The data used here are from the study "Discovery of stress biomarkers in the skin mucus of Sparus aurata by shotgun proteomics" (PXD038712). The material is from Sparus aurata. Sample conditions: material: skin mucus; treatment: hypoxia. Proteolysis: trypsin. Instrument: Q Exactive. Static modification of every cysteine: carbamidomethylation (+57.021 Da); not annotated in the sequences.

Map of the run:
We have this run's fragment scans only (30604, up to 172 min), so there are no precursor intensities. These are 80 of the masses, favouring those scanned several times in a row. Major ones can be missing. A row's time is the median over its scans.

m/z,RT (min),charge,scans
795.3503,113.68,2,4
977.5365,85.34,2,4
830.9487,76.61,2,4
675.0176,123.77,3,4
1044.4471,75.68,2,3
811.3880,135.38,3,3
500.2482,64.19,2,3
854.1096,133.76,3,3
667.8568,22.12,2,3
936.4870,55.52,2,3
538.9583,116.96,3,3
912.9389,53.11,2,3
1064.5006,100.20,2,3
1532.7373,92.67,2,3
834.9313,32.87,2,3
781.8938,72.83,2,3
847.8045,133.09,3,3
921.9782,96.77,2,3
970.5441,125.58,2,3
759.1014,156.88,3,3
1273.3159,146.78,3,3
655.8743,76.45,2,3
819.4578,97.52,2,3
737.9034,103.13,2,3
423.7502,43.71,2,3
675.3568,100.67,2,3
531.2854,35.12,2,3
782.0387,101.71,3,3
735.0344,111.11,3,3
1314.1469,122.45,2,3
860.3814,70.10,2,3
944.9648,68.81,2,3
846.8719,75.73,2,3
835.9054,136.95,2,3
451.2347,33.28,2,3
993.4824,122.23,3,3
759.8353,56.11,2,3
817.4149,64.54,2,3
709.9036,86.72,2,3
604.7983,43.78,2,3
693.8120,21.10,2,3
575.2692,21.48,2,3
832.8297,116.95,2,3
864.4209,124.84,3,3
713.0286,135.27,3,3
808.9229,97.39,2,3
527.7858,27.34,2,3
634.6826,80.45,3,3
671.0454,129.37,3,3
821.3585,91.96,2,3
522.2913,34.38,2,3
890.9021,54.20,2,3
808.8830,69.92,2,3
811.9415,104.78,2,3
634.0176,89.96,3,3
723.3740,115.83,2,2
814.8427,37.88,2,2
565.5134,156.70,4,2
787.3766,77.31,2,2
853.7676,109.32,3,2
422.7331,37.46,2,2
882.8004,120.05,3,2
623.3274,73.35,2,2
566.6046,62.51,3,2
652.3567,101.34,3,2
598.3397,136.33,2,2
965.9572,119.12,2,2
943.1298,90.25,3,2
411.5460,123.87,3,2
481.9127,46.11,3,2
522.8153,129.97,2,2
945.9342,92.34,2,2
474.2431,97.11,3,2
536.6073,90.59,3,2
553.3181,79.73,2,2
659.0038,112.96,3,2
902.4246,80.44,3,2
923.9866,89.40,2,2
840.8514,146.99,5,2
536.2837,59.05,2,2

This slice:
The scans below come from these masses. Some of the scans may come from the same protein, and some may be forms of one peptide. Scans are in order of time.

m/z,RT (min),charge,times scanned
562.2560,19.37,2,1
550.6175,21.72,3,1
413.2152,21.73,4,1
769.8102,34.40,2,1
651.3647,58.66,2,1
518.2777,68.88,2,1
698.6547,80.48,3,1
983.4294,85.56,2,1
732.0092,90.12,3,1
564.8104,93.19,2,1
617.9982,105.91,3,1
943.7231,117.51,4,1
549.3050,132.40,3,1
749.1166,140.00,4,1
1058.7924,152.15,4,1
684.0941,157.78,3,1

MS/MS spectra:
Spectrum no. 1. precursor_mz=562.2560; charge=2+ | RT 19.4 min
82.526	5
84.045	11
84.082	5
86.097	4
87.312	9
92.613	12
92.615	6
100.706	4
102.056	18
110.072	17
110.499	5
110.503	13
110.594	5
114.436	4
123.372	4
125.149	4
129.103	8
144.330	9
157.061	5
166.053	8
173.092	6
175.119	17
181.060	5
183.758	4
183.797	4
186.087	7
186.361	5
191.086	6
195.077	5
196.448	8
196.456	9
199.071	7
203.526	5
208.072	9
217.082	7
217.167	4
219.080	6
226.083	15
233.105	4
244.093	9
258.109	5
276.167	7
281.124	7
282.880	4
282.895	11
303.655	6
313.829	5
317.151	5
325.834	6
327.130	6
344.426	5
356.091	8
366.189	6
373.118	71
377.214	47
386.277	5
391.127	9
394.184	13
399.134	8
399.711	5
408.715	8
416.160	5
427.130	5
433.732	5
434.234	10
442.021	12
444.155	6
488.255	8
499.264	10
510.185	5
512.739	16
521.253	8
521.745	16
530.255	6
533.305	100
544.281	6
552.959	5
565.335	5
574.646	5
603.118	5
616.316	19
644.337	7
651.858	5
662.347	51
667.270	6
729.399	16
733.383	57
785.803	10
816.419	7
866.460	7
Proposed peptide: ENM[Oxidation]AEGVTTR [99%]
From: Protein kinase C (PRKCA, A0A671UE76)
Labelled peaks:
- 175.119: y1
- 276.167: y2
- 377.214: y3
- 533.305: y5
- 662.347: y6
- 733.383: y7
- 244.093: b2
- 391.127: b3
- 644.337: y6-H2O
- 816.419: y8-CH4SO
- 226.083: b2-H2O
- 327.130: b3-CH4SO
- 373.118: b3-H2O
- 444.155: b4-H2O
- 102.056: a1
- 530.255: p-CH4SO^2
- 191.086: int M[Oxidation]A-CO
- 219.080: int M[Oxidation]A
- 258.109: int AEG
- 84.045: imm E-H2O
Likely also present: ANAHIQGGAQR (2+, m/z 561.79): b2 186.087, b4 394.184, y5 488.255, y6 616.316, y7 729.399, y8 866.460

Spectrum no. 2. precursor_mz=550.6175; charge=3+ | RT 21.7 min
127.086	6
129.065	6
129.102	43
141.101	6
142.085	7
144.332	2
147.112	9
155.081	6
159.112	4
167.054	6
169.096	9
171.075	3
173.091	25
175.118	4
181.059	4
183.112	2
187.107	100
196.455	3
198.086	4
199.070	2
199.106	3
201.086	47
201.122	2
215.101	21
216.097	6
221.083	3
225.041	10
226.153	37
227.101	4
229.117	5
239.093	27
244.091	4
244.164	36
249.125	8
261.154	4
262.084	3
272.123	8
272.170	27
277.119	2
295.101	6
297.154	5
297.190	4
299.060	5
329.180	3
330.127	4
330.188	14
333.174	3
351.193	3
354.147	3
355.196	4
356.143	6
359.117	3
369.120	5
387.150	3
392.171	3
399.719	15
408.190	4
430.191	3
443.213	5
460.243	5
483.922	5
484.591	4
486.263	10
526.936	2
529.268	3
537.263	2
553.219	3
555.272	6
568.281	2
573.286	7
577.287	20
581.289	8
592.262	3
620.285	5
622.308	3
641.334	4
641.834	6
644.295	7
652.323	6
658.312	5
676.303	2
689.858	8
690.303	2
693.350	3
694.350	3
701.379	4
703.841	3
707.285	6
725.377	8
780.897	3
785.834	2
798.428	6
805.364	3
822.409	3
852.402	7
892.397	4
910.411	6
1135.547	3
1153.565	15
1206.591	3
Proposed peptide: AEAPKPEEPKAEEPK [99%]
From: Zgc:174935 (zgc:174935, A0A671WX05)
Labelled peaks:
- 147.112: y1
- 244.164: y2
- 187.107: y3^2
- 573.286: y5
- 701.379: y6
- 351.193: y6^2
- 798.428: y7
- 399.719: y7^2
- 1153.565: y10
- 577.287: y10^2
- 641.334: y11^2
- 689.858: y12^2
- 460.243: y12^3
- 725.377: y13^2
- 483.922: y13^3
- 526.936: y14^3
- 201.086: b2
- 272.123: b3
- 852.402: b8
- 703.841: b13^2
- 129.102: y1-H2O
- 226.153: y2-H2O
- 355.196: y3-H2O
- 555.272: y5-H2O
- 1135.547: y10-H2O
- 568.281: y10-H2O^2
- 780.897: y14-H2O^2
- 173.091: a2
- 141.101: int AP-CO
- 169.096: int AP
- 199.106: int PE-CO
- 227.101: int PE
- 297.190: int APK
- 329.180: int KAE
- 330.127: int AEE
- 356.143: int PEE
- 581.289: int PKPEE
- 652.323: int PEEPKA

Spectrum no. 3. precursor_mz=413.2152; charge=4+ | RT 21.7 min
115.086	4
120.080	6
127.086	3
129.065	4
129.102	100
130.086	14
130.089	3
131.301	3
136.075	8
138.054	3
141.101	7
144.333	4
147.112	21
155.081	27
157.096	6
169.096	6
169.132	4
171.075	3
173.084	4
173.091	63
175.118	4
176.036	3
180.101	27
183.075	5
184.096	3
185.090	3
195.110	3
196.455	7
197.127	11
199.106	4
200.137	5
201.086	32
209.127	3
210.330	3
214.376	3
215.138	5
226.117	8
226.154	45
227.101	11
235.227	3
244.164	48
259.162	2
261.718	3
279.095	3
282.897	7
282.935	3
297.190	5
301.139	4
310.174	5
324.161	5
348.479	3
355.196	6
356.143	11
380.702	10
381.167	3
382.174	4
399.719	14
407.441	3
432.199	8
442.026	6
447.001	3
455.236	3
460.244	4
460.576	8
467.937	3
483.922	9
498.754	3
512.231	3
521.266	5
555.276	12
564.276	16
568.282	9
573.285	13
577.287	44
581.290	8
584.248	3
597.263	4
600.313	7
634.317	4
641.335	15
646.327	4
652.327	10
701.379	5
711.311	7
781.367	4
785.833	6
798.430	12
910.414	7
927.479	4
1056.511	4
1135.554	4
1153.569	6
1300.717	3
The same neutral mass as scan 2, at another charge and at about the same time. Recurring here: that scan's y6, y7, y7^2, y10, y10^2, y11^2, y12^3 and y13^3.
Proposed peptide: AEAPKPEEPKAEEPK [99%]
From: Zgc:174935 (zgc:174935, A0A671WX05)
Labelled peaks:
- 147.112: y1
- 244.164: y2
- 573.285: y5
- 701.379: y6
- 798.430: y7
- 399.719: y7^2
- 927.479: y8
- 1056.511: y9
- 1153.569: y10
- 577.287: y10^2
- 641.335: y11^2
- 460.244: y12^3
- 483.922: y13^3
- 201.086: b2
- 129.102: y1-H2O
- 130.086: y1-NH3
- 226.154: y2-H2O
- 355.196: y3-H2O
- 555.276: y5-H2O
- 455.236: y8-H2O^2
- 1135.554: y10-H2O
- 568.282: y10-H2O^2
- 183.075: b2-H2O
- 173.091: a2
- 297.190: int APK
- 356.143: int PEE
- 581.290: int PKPEE
- 652.327: int PEEPKA

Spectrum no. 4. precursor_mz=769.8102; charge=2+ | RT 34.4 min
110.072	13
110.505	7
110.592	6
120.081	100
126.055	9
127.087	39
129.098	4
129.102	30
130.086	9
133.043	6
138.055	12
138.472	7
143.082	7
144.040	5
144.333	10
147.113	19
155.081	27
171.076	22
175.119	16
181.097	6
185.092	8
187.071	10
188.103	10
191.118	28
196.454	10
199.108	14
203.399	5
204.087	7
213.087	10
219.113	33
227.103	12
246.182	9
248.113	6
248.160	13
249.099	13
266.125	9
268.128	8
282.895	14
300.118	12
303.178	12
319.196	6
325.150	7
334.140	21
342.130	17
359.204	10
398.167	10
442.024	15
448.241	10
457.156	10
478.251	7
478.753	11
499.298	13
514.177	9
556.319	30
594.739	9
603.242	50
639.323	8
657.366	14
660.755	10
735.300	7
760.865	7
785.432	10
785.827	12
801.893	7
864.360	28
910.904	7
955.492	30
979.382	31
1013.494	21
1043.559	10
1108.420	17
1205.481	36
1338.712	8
Proposed peptide: FADPEDGDEDEATK [99%]
From: Uncharacterized protein (A0A671UXE0)
Labelled peaks:
- 147.113: y1
- 248.160: y2
- 319.196: y3
- 448.241: y4
- 864.360: y8
- 979.382: y9
- 1108.420: y10
- 1205.481: y11
- 603.242: y11^2
- 660.755: y12^2
- 219.113: b2
- 334.140: b3
- 129.102: y1-H2O
- 130.086: y1-NH3
- 191.118: a2
- 342.130: int DPE
- 457.156: int DPED
- 514.177: int PEDGD
- 120.081: imm F

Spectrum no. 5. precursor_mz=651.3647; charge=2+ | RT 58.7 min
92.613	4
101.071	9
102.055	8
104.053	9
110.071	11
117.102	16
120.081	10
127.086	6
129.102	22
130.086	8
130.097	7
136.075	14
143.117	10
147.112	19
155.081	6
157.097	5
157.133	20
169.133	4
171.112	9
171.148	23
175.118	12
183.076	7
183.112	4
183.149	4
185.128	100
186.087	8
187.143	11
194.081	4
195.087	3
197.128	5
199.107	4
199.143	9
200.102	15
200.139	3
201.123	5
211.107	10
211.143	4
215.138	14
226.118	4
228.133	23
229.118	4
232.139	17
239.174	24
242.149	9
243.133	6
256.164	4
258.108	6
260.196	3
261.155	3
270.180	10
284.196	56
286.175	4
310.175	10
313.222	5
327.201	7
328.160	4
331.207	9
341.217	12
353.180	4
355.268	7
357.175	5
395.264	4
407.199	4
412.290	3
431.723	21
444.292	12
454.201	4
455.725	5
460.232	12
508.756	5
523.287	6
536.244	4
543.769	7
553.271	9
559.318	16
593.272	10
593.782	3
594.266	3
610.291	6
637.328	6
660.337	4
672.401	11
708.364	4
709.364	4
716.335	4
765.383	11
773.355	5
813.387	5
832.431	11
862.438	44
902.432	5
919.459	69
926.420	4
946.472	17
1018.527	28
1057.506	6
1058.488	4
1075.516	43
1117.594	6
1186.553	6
Proposed peptide: IAVVGPGANNVYK [99%]
From: Glutathione peroxidase (GPX7, A0A671UT50)
Labelled peaks:
- 147.112: y1
- 310.175: y2
- 523.287: y4
- 637.328: y5
- 708.364: y6
- 765.383: y7
- 862.438: y8
- 431.723: y8^2
- 919.459: y9
- 460.232: y9^2
- 1018.527: y10
- 1117.594: y11
- 185.128: b2
- 284.196: b3
- 129.102: y1-H2O
- 130.086: y1-NH3
- 902.432: y9-NH3
- 157.133: a2
- 226.118: int PGA
- 256.164: int VVG
- 270.180: int AVV
- 327.201: int AVVG
- 328.160: int NNV
- 454.201: int PGANN
- 553.271: int PGANNV
- 136.075: imm Y

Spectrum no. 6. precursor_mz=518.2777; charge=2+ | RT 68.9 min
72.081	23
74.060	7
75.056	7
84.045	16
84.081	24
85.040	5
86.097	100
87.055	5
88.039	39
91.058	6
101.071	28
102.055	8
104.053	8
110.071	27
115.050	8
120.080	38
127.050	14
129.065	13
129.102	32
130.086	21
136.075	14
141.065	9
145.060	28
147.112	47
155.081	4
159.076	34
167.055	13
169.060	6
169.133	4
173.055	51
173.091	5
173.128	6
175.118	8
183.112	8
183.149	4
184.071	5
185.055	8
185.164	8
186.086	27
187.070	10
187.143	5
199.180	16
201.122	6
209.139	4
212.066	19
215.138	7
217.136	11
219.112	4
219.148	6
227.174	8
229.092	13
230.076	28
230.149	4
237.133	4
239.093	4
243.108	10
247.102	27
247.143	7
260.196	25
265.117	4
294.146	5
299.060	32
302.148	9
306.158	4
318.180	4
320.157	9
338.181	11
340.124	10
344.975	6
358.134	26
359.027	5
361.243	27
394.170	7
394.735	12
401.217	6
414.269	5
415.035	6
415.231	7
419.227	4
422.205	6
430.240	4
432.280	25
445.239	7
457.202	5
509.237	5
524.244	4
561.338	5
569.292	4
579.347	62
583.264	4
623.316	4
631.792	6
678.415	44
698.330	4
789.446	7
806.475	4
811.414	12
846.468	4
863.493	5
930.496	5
Proposed peptide: DGGQVFATLK [99%]
From: Proteasome subunit beta (PSMB9, A0A671XE06)
Labelled peaks:
- 147.112: y1
- 260.196: y2
- 361.243: y3
- 432.280: y4
- 579.347: y5
- 678.415: y6
- 806.475: y7
- 863.493: y8
- 173.055: b2
- 230.076: b3
- 358.134: b4
- 457.202: b5
- 129.102: y1-H2O
- 130.086: y1-NH3
- 414.269: y4-H2O
- 561.338: y5-H2O
- 789.446: y7-NH3
- 394.735: y7-H2O^2
- 846.468: y8-NH3
- 212.066: b3-H2O
- 340.124: b4-H2O
- 88.039: a1
- 145.060: a2
- 87.055: int GG-CO
- 115.050: int GG
- 155.081: int AT-H2O
- 173.091: int AT
- 186.086: int GQ
- 187.143: int TL-CO
- 215.138: int TL
- 219.112: int FA
- 219.148: int VF-CO
- 243.108: int GGQ
- 247.143: int VF
- 302.148: int FAT-H2O
- 318.180: int VFA
- 320.157: int FAT
- 419.227: int VFAT
- 72.081: imm V
- 74.060: imm T
- 84.045: imm Q-NH3
- 84.081: imm K-NH3
- 86.097: imm L/I
- 101.071: imm Q
- 120.080: imm F

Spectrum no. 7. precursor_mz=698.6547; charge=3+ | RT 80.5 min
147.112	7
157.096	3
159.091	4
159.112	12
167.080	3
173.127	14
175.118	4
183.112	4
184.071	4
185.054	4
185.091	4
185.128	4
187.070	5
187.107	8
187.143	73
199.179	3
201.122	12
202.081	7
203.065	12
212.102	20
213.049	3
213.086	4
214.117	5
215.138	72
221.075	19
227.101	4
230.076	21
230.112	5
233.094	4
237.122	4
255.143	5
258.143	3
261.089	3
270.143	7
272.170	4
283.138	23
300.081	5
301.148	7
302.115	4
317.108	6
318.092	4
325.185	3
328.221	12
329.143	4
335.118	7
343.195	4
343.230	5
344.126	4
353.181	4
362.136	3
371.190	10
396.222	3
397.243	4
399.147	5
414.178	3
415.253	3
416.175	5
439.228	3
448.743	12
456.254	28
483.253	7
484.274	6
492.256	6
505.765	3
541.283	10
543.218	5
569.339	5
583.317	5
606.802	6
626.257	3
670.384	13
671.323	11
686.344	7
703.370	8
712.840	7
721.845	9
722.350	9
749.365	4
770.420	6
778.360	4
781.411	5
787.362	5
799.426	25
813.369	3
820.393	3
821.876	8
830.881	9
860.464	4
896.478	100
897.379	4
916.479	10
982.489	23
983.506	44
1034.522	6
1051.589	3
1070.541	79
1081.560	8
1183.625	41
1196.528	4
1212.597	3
Proposed peptide: KKQEGDLPNAMETMSVNDS [99%]
From: Serine--tRNA ligase, cytoplasmic (SARS1, A0A671UBC4)
Labelled peaks:
- 221.075: y2
- 335.118: y3
- 686.344: b6
- 799.426: b7
- 896.478: b8
- 448.743: b8^2
- 505.765: b9^2
- 1081.560: b10
- 541.283: b10^2
- 1212.597: b11
- 606.802: b11^2
- 671.323: b12^2
- 721.845: b13^2
- 787.362: b14^2
- 830.881: b15^2
- 203.065: y2-H2O
- 317.108: y3-H2O
- 318.092: y3-NH3
- 416.175: y4-H2O
- 781.411: b7-H2O
- 712.840: b13-H2O^2
- 778.360: b14-H2O^2
- 821.876: b15-H2O^2
- 283.138: int PNA
- 301.148: int SVN
- 325.185: int LPN
- 329.143: int VND
- 344.126: int MET-H2O
- 362.136: int MET
- 396.222: int LPNA
- 414.178: int PNAM
- 543.218: int PNAME
- 722.350: b13^2 M+1

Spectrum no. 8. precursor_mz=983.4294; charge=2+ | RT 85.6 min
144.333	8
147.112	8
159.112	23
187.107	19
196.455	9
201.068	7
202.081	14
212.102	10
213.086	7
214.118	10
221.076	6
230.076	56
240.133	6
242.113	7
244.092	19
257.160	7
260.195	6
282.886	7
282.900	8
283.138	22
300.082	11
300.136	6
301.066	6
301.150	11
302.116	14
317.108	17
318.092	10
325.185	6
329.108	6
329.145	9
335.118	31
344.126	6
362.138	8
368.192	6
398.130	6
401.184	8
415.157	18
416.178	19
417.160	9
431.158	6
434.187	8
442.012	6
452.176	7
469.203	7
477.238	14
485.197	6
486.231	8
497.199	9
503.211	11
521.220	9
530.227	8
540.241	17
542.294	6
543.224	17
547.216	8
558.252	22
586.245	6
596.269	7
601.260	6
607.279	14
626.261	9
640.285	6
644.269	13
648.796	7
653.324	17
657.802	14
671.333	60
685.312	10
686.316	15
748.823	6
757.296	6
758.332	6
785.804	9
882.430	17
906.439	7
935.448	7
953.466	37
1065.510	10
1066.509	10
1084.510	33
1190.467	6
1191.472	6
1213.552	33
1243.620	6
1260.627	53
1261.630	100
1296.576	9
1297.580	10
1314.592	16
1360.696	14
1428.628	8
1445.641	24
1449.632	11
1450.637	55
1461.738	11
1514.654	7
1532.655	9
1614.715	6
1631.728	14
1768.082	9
Against scan 7, this peptide measures about 128.10 Da lighter. Shared peaks include scan 7's y2 and y3. Moved by the same mass, divided by the ion's charge: that scan's b6 to 558.252 (b5 here), b7 to 671.333 (b6 here), b10 to 953.466 (b9 here), b10^2 to 477.238 (b9^2 here), b11 to 1084.510 (b10 here).
Proposed peptide: KQEGDLPNAMETMSVNDS [99%]
From: Serine--tRNA ligase, cytoplasmic (SARS1, A0A671UBC4)
Labelled peaks:
- 221.076: y2
- 335.118: y3
- 434.187: y4
- 521.220: y5
- 257.160: b2
- 558.252: b5
- 671.333: b6
- 882.430: b8
- 953.466: b9
- 477.238: b9^2
- 1084.510: b10
- 1213.552: b11
- 607.279: b11^2
- 1314.592: b12
- 657.802: b12^2
- 1445.641: b13
- 1532.655: b14
- 1631.728: b15
- 317.108: y3-H2O
- 318.092: y3-NH3
- 416.178: y4-H2O
- 417.160: y4-NH3
- 503.211: y5-H2O
- 240.133: b2-NH3
- 368.192: b3-H2O
- 540.241: b5-H2O
- 653.324: b6-H2O
- 935.448: b9-H2O
- 1296.576: b12-H2O
- 1297.580: b12-NH3
- 648.796: b12-H2O^2
- 1514.654: b14-H2O
- 758.332: b14-NH3^2
- 1614.715: b15-NH3
- 159.112: int SV-CO
- 187.107: int SV
- 202.081: int ND-CO
- 212.102: int PN
- 214.118: int VN
- 230.076: int ND
- 283.138: int PNA
- 301.150: int SVN
- 325.185: int LPN
- 329.145: int VND
- 344.126: int MET-H2O
- 362.138: int MET
- 543.224: int PNAME
- 644.269: int PNAMET

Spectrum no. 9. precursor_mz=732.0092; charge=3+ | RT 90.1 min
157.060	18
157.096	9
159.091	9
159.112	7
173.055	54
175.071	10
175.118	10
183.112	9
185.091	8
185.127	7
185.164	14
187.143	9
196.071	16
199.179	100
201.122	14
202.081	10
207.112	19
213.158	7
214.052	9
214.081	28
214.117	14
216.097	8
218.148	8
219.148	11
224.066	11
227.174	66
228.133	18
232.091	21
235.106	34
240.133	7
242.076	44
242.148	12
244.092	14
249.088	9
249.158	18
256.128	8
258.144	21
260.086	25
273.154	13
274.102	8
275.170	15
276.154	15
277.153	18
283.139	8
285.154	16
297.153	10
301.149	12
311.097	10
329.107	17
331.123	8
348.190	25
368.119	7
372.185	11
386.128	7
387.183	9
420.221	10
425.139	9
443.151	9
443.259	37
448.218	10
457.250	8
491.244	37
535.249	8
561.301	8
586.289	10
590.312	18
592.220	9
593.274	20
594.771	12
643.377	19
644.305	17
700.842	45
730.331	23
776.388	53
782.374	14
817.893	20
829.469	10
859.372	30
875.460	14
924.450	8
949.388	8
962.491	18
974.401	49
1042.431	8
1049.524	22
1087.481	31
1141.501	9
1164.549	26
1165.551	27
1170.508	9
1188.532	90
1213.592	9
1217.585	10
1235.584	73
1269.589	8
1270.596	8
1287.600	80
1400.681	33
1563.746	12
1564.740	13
Proposed peptide: DGSSGGVAYIVTIDEHSTEEK [99%]
From: Proteasome subunit beta (PSMB9, A0A671XE06)
Labelled peaks:
- 276.154: y2
- 593.274: y5
- 730.331: y6
- 859.372: y7
- 974.401: y8
- 1087.481: y9
- 1188.532: y10
- 594.771: y10^2
- 1287.600: y11
- 644.305: y11^2
- 1400.681: y12
- 700.842: y12^2
- 1563.746: y13
- 782.374: y13^2
- 817.893: y14^2
- 924.450: y17^2
- 173.055: b2
- 260.086: b3
- 258.144: y2-H2O
- 387.183: y3-H2O
- 1269.589: y11-H2O
- 242.076: b3-H2O
- 329.107: b4-H2O
- 386.128: b5-H2O
- 443.151: b6-H2O
- 232.091: a3
- 202.081: int SGG
- 214.117: int GGV
- 228.133: int GVA
- 285.154: int GGVA
- 301.149: int SGGV
- 348.190: int AYI
- 1270.596: y11-H2O M+1
- 1564.740: y13 M+1
Likely also present: LLADSSVWVSEGAK (2+, m/z 731.38): y2 218.148, b2 227.174, y3 275.170, y5 491.244, y6 590.312, y7 776.388, y8 875.460, y9 962.491, y10 1049.524, y11 1164.549, y12 1235.584

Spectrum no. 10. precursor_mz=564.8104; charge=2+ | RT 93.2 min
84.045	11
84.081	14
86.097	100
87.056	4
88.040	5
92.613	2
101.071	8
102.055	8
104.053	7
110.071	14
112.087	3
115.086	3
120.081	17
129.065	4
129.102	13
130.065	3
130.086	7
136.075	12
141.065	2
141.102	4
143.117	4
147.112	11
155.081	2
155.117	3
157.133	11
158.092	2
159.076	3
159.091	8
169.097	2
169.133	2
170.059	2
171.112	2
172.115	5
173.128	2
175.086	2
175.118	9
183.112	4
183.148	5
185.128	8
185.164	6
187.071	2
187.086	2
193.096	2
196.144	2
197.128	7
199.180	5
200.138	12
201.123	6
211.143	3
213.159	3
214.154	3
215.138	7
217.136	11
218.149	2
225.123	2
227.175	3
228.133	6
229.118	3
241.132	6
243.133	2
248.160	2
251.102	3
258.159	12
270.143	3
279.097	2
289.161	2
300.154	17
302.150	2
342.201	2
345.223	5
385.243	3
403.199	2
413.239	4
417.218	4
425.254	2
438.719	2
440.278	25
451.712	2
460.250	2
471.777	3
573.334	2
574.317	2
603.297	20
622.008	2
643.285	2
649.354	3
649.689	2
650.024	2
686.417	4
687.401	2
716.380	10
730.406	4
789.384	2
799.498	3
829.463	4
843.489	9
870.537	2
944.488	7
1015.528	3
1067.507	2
Proposed peptide: LADLIWQNR [99%]
From: Signal transducer and activator of transcription (LOC115571114, A0A671V3S9)
Labelled peaks:
- 175.118: y1
- 289.161: y2
- 417.218: y3
- 603.297: y4
- 302.150: y4^2
- 716.380: y5
- 829.463: y6
- 944.488: y7
- 1015.528: y8
- 185.128: b2
- 300.154: b3
- 413.239: b4
- 158.092: y1-NH3
- 157.133: a2
- 385.243: a4
- 342.201: int DLI
- 84.045: imm Q-NH3
- 86.097: imm L/I
- 87.056: imm N
- 88.040: imm D
- 101.071: imm Q
- 112.087: imm R-NH3
- 159.091: imm W

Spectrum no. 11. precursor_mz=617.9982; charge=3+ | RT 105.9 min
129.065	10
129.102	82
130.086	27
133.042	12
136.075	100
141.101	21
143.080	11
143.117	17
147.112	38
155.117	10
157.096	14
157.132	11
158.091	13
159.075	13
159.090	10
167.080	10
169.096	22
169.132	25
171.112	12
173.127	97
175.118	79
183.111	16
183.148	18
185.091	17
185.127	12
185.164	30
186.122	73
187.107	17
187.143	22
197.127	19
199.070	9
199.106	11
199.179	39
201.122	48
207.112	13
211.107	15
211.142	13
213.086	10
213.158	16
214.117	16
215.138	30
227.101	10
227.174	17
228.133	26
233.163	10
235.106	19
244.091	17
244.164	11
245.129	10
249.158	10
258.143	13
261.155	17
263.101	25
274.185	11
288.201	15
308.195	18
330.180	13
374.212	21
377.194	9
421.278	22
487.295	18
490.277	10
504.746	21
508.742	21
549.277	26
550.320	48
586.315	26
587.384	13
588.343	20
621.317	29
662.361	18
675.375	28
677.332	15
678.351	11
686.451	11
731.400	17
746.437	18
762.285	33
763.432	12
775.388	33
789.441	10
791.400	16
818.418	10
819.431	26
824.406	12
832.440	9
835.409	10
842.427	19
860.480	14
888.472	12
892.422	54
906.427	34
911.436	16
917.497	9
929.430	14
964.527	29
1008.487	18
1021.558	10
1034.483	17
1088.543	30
Proposed peptide: NVPPILEPVGCSTLAQR via the M+1 peak [99%]
From: Ribosomal protein S6 kinase (RPS6KA3, A0A671X2C1)
Labelled peaks:
- 175.118: y1
- 374.212: y3
- 487.295: y4
- 588.343: y5
- 675.375: y6
- 835.409: y7
- 892.422: y8
- 1088.543: y10
- 819.431: y15^2
- 214.117: b2
- 763.432: b7
- 860.480: b8
- 158.091: y1-NH3
- 186.122: a2
- 133.042: imm C(cam)

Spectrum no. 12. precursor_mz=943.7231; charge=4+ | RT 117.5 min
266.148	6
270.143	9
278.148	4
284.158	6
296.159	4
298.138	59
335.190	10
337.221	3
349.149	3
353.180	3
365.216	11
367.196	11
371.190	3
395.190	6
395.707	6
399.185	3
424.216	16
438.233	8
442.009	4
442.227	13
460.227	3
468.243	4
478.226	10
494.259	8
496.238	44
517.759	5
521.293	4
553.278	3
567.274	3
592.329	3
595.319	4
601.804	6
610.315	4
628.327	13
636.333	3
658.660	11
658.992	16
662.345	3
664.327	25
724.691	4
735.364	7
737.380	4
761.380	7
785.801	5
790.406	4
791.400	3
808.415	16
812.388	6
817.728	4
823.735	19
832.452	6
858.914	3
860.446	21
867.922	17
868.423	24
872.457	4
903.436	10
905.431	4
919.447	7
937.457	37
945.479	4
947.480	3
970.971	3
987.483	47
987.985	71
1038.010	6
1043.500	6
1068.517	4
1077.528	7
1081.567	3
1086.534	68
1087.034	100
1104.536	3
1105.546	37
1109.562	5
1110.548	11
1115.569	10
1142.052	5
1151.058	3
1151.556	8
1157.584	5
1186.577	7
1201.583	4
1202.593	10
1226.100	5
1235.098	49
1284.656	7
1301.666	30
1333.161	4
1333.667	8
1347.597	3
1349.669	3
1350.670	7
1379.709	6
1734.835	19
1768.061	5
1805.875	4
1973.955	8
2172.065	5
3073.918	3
Proposed peptide: no reliable match

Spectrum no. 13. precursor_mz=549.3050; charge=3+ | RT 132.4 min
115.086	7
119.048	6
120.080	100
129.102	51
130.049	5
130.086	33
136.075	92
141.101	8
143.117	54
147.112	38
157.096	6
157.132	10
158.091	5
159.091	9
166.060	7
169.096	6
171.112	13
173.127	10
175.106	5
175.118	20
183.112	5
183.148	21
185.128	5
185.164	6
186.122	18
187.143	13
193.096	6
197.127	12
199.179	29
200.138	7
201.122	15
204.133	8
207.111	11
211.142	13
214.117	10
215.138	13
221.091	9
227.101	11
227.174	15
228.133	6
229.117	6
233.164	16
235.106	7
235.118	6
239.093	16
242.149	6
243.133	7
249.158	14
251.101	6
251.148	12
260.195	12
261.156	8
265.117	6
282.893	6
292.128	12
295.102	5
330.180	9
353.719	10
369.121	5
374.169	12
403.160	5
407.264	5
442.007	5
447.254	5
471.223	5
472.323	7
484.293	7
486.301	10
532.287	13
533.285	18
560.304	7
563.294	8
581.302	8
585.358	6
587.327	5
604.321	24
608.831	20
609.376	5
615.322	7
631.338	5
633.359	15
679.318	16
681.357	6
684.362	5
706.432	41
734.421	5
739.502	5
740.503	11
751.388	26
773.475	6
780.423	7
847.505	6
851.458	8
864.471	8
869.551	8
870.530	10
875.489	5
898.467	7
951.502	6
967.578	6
Proposed peptide: LRDFM[Oxidation]PPGLTEIIK [99%]
From: Serine--tRNA ligase, cytoplasmic (SARS1, A0A671UBC4)
Labelled peaks:
- 147.112: y1
- 260.195: y2
- 187.143: y3^2
- 773.475: y7
- 870.530: y8
- 967.578: y9
- 484.293: y9^2
- 631.338: y11^2
- 532.287: b4
- 679.318: b5
- 129.102: y1-H2O
- 130.086: y1-NH3
- 585.358: y5-H2O
- 615.322: b5-CH4SO
- 120.080: imm F

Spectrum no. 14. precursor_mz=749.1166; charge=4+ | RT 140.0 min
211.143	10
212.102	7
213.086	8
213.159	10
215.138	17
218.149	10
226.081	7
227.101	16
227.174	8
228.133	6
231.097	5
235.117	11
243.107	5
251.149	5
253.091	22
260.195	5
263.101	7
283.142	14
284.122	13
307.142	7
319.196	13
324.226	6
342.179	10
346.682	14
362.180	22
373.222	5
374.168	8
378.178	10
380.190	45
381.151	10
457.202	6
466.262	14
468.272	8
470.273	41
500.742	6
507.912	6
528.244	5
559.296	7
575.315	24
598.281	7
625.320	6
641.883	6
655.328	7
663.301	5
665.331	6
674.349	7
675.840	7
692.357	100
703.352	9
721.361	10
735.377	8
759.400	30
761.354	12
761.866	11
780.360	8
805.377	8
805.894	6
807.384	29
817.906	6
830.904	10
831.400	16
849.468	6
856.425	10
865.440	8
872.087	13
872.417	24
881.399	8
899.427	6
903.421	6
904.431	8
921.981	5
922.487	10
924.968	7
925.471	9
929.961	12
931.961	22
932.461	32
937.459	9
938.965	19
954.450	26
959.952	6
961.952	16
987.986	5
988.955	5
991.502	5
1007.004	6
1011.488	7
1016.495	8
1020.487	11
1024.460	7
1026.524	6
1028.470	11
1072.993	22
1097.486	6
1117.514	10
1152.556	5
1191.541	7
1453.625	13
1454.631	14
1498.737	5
Proposed peptide: ELHPPFKPAAGRPDDTFYFDPEFTAK [99%]
From: Ribosomal protein S6 kinase (RPS6KA3, A0A671X2C1)
Labelled peaks:
- 218.149: y2
- 319.196: y3
- 466.262: y4
- 692.357: y6
- 346.682: y6^2
- 807.384: y7
- 954.450: y8
- 1117.514: y9
- 988.955: y17^2
- 1024.460: y18^2
- 1072.993: y19^2
- 872.087: y23^3
- 380.190: b3
- 721.361: b6
- 938.965: b17^2
- 1020.487: b18^2
- 674.349: y6-H2O
- 362.180: b3-H2O
- 703.352: b6-H2O
- 805.894: b15-H2O^2
- 856.425: b16-H2O^2
- 929.961: b17-H2O^2
- 1011.488: b18-H2O^2
- 215.138: a2
- 342.179: int PPF
- 373.222: int PFK
- 374.168: int PEF
- 470.273: int PPFK
- 872.417: y23^3 M+1

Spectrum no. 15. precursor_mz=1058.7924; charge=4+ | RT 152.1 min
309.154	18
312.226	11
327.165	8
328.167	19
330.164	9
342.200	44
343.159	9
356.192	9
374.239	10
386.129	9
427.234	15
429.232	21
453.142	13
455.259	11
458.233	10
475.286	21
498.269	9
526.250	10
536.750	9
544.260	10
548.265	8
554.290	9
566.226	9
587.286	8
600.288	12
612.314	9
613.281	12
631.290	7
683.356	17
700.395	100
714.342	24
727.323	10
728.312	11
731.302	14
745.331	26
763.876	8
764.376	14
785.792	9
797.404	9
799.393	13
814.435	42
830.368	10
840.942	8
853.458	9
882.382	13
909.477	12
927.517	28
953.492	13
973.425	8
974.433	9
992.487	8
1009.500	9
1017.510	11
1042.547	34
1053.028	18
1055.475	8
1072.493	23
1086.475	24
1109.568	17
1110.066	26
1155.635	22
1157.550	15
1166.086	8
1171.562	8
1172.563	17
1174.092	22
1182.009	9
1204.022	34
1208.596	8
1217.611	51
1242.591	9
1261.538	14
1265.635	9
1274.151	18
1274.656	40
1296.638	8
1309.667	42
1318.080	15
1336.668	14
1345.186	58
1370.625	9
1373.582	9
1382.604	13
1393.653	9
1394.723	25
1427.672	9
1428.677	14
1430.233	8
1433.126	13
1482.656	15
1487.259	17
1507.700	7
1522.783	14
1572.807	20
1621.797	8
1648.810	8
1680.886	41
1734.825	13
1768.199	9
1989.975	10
Proposed peptide: none found

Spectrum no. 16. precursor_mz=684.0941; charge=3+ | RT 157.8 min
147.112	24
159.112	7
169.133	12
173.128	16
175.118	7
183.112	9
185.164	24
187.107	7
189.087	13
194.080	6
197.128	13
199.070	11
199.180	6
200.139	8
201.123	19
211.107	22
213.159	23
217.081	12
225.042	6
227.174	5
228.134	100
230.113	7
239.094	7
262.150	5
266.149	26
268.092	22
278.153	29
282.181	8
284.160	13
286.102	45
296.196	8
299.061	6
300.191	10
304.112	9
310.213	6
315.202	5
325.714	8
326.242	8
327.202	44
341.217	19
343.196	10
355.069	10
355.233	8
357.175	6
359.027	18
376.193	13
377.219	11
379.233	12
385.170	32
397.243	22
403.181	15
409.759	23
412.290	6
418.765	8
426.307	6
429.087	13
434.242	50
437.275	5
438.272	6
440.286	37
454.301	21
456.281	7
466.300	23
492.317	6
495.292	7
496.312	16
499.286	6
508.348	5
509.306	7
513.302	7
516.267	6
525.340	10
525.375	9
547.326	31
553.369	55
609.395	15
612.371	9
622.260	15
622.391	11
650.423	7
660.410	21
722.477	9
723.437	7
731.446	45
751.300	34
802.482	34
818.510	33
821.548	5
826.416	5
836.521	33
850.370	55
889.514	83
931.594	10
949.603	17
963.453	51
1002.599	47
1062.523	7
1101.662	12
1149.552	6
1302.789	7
Proposed peptide: VQVILPVSLVLSAALLGVMK [99%]
From: Zgc:174935 (zgc:174935, A0A671WX05)
Labelled peaks:
- 147.112: y1
- 278.153: y2
- 377.219: y3
- 434.242: y4
- 547.326: y5
- 660.410: y6
- 731.446: y7
- 802.482: y8
- 889.514: y9
- 1002.599: y10
- 1101.662: y11
- 228.134: b2
- 327.202: b3
- 440.286: b4
- 553.369: b5
- 650.423: b6
- 836.521: b8
- 949.603: b9
- 211.107: b2-NH3
- 818.510: b8-H2O
- 931.594: b9-H2O
- 1302.789: b13-NH3
- 200.139: a2
- 412.290: a4
- 525.375: a5
- 159.112: int VS-CO
- 169.133: int PV-CO
- 173.128: int SL-CO
- 183.112: int SL-H2O
- 185.164: int VI-CO
- 187.107: int VS
- 197.128: int PV
- 199.180: int IL-CO
- 201.123: int SL
- 213.159: int VI
- 227.174: int IL
- 230.113: int SAA
- 266.149: int PVS-H2O
- 282.181: int VSL-H2O
- 284.160: int PVS
- 300.191: int VSL
- 310.213: int LPV
- 326.242: int VIL
- 341.217: int QVI
- 343.196: int LSAA
- 355.233: int ALLG
- 397.243: int LPVS
- 454.301: int QVIL
- 496.312: int PVSLV
- 609.395: int PVSLVL
Likely also present: DTSVIVEMDNSR (2+, m/z 683.32): y1 175.118, b2 217.081, y2 262.150, b3 304.112, y3 376.193, b4 403.181, b5 516.267, y5 622.260, y6 751.300, y7 850.370, y8 963.453, y9 1062.523, y10 1149.552

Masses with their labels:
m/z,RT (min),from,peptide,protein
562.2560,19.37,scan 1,ENM[Oxidation]AEGVTTR,PRKCA
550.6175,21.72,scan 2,AEAPKPEEPKAEEPK,Zgc:174935 (A0A671WX05)
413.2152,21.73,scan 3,AEAPKPEEPKAEEPK,Zgc:174935 (A0A671WX05)
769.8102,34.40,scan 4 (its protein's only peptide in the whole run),FADPEDGDEDEATK,Uncharacterized protein (A0A671UXE0) (rests on one peptide)
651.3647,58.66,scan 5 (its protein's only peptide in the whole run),IAVVGPGANNVYK,GPX7 (rests on one peptide)
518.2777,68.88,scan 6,DGGQVFATLK,PSMB9
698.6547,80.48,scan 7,KKQEGDLPNAMETMSVNDS,SARS1
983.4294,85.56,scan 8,KQEGDLPNAMETMSVNDS,SARS1
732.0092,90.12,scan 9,DGSSGGVAYIVTIDEHSTEEK,PSMB9
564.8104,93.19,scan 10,LADLIWQNR,Signal transducer and activator of transcription (A0A671V3S9)
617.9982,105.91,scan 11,NVPPILEPVGCSTLAQR via the M+1 peak,RPS6KA3
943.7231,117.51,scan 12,no label,-
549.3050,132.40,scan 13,LRDFM[Oxidation]PPGLTEIIK,SARS1
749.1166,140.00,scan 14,ELHPPFKPAAGRPDDTFYFDPEFTAK,RPS6KA3
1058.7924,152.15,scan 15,no label,-
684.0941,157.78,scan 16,VQVILPVSLVLSAALLGVMK,Zgc:174935 (A0A671WX05)

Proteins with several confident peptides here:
- Scans 2, 3 and 16: 2 peptides of Zgc:174935 (zgc:174935, A0A671WX05). These scans cover residues 3-22 and 194-208 of its 263 residues.
- Scans 6 and 9: 2 peptides of Proteasome subunit beta (PSMB9, A0A671XE06). These scans cover residues 125-134 and 184-204 of its 217 residues.
- Scans 7, 8 and 13: 3 peptides of Serine--tRNA ligase, cytoplasmic (SARS1, A0A671UBC4). These scans cover residues 498-511 and 535-553 of its 553 residues.
- Scans 11 and 14: 2 peptides of Ribosomal protein S6 kinase (RPS6KA3, A0A671X2C1). These scans cover residues 343-368 and 712-728 of its 739 residues.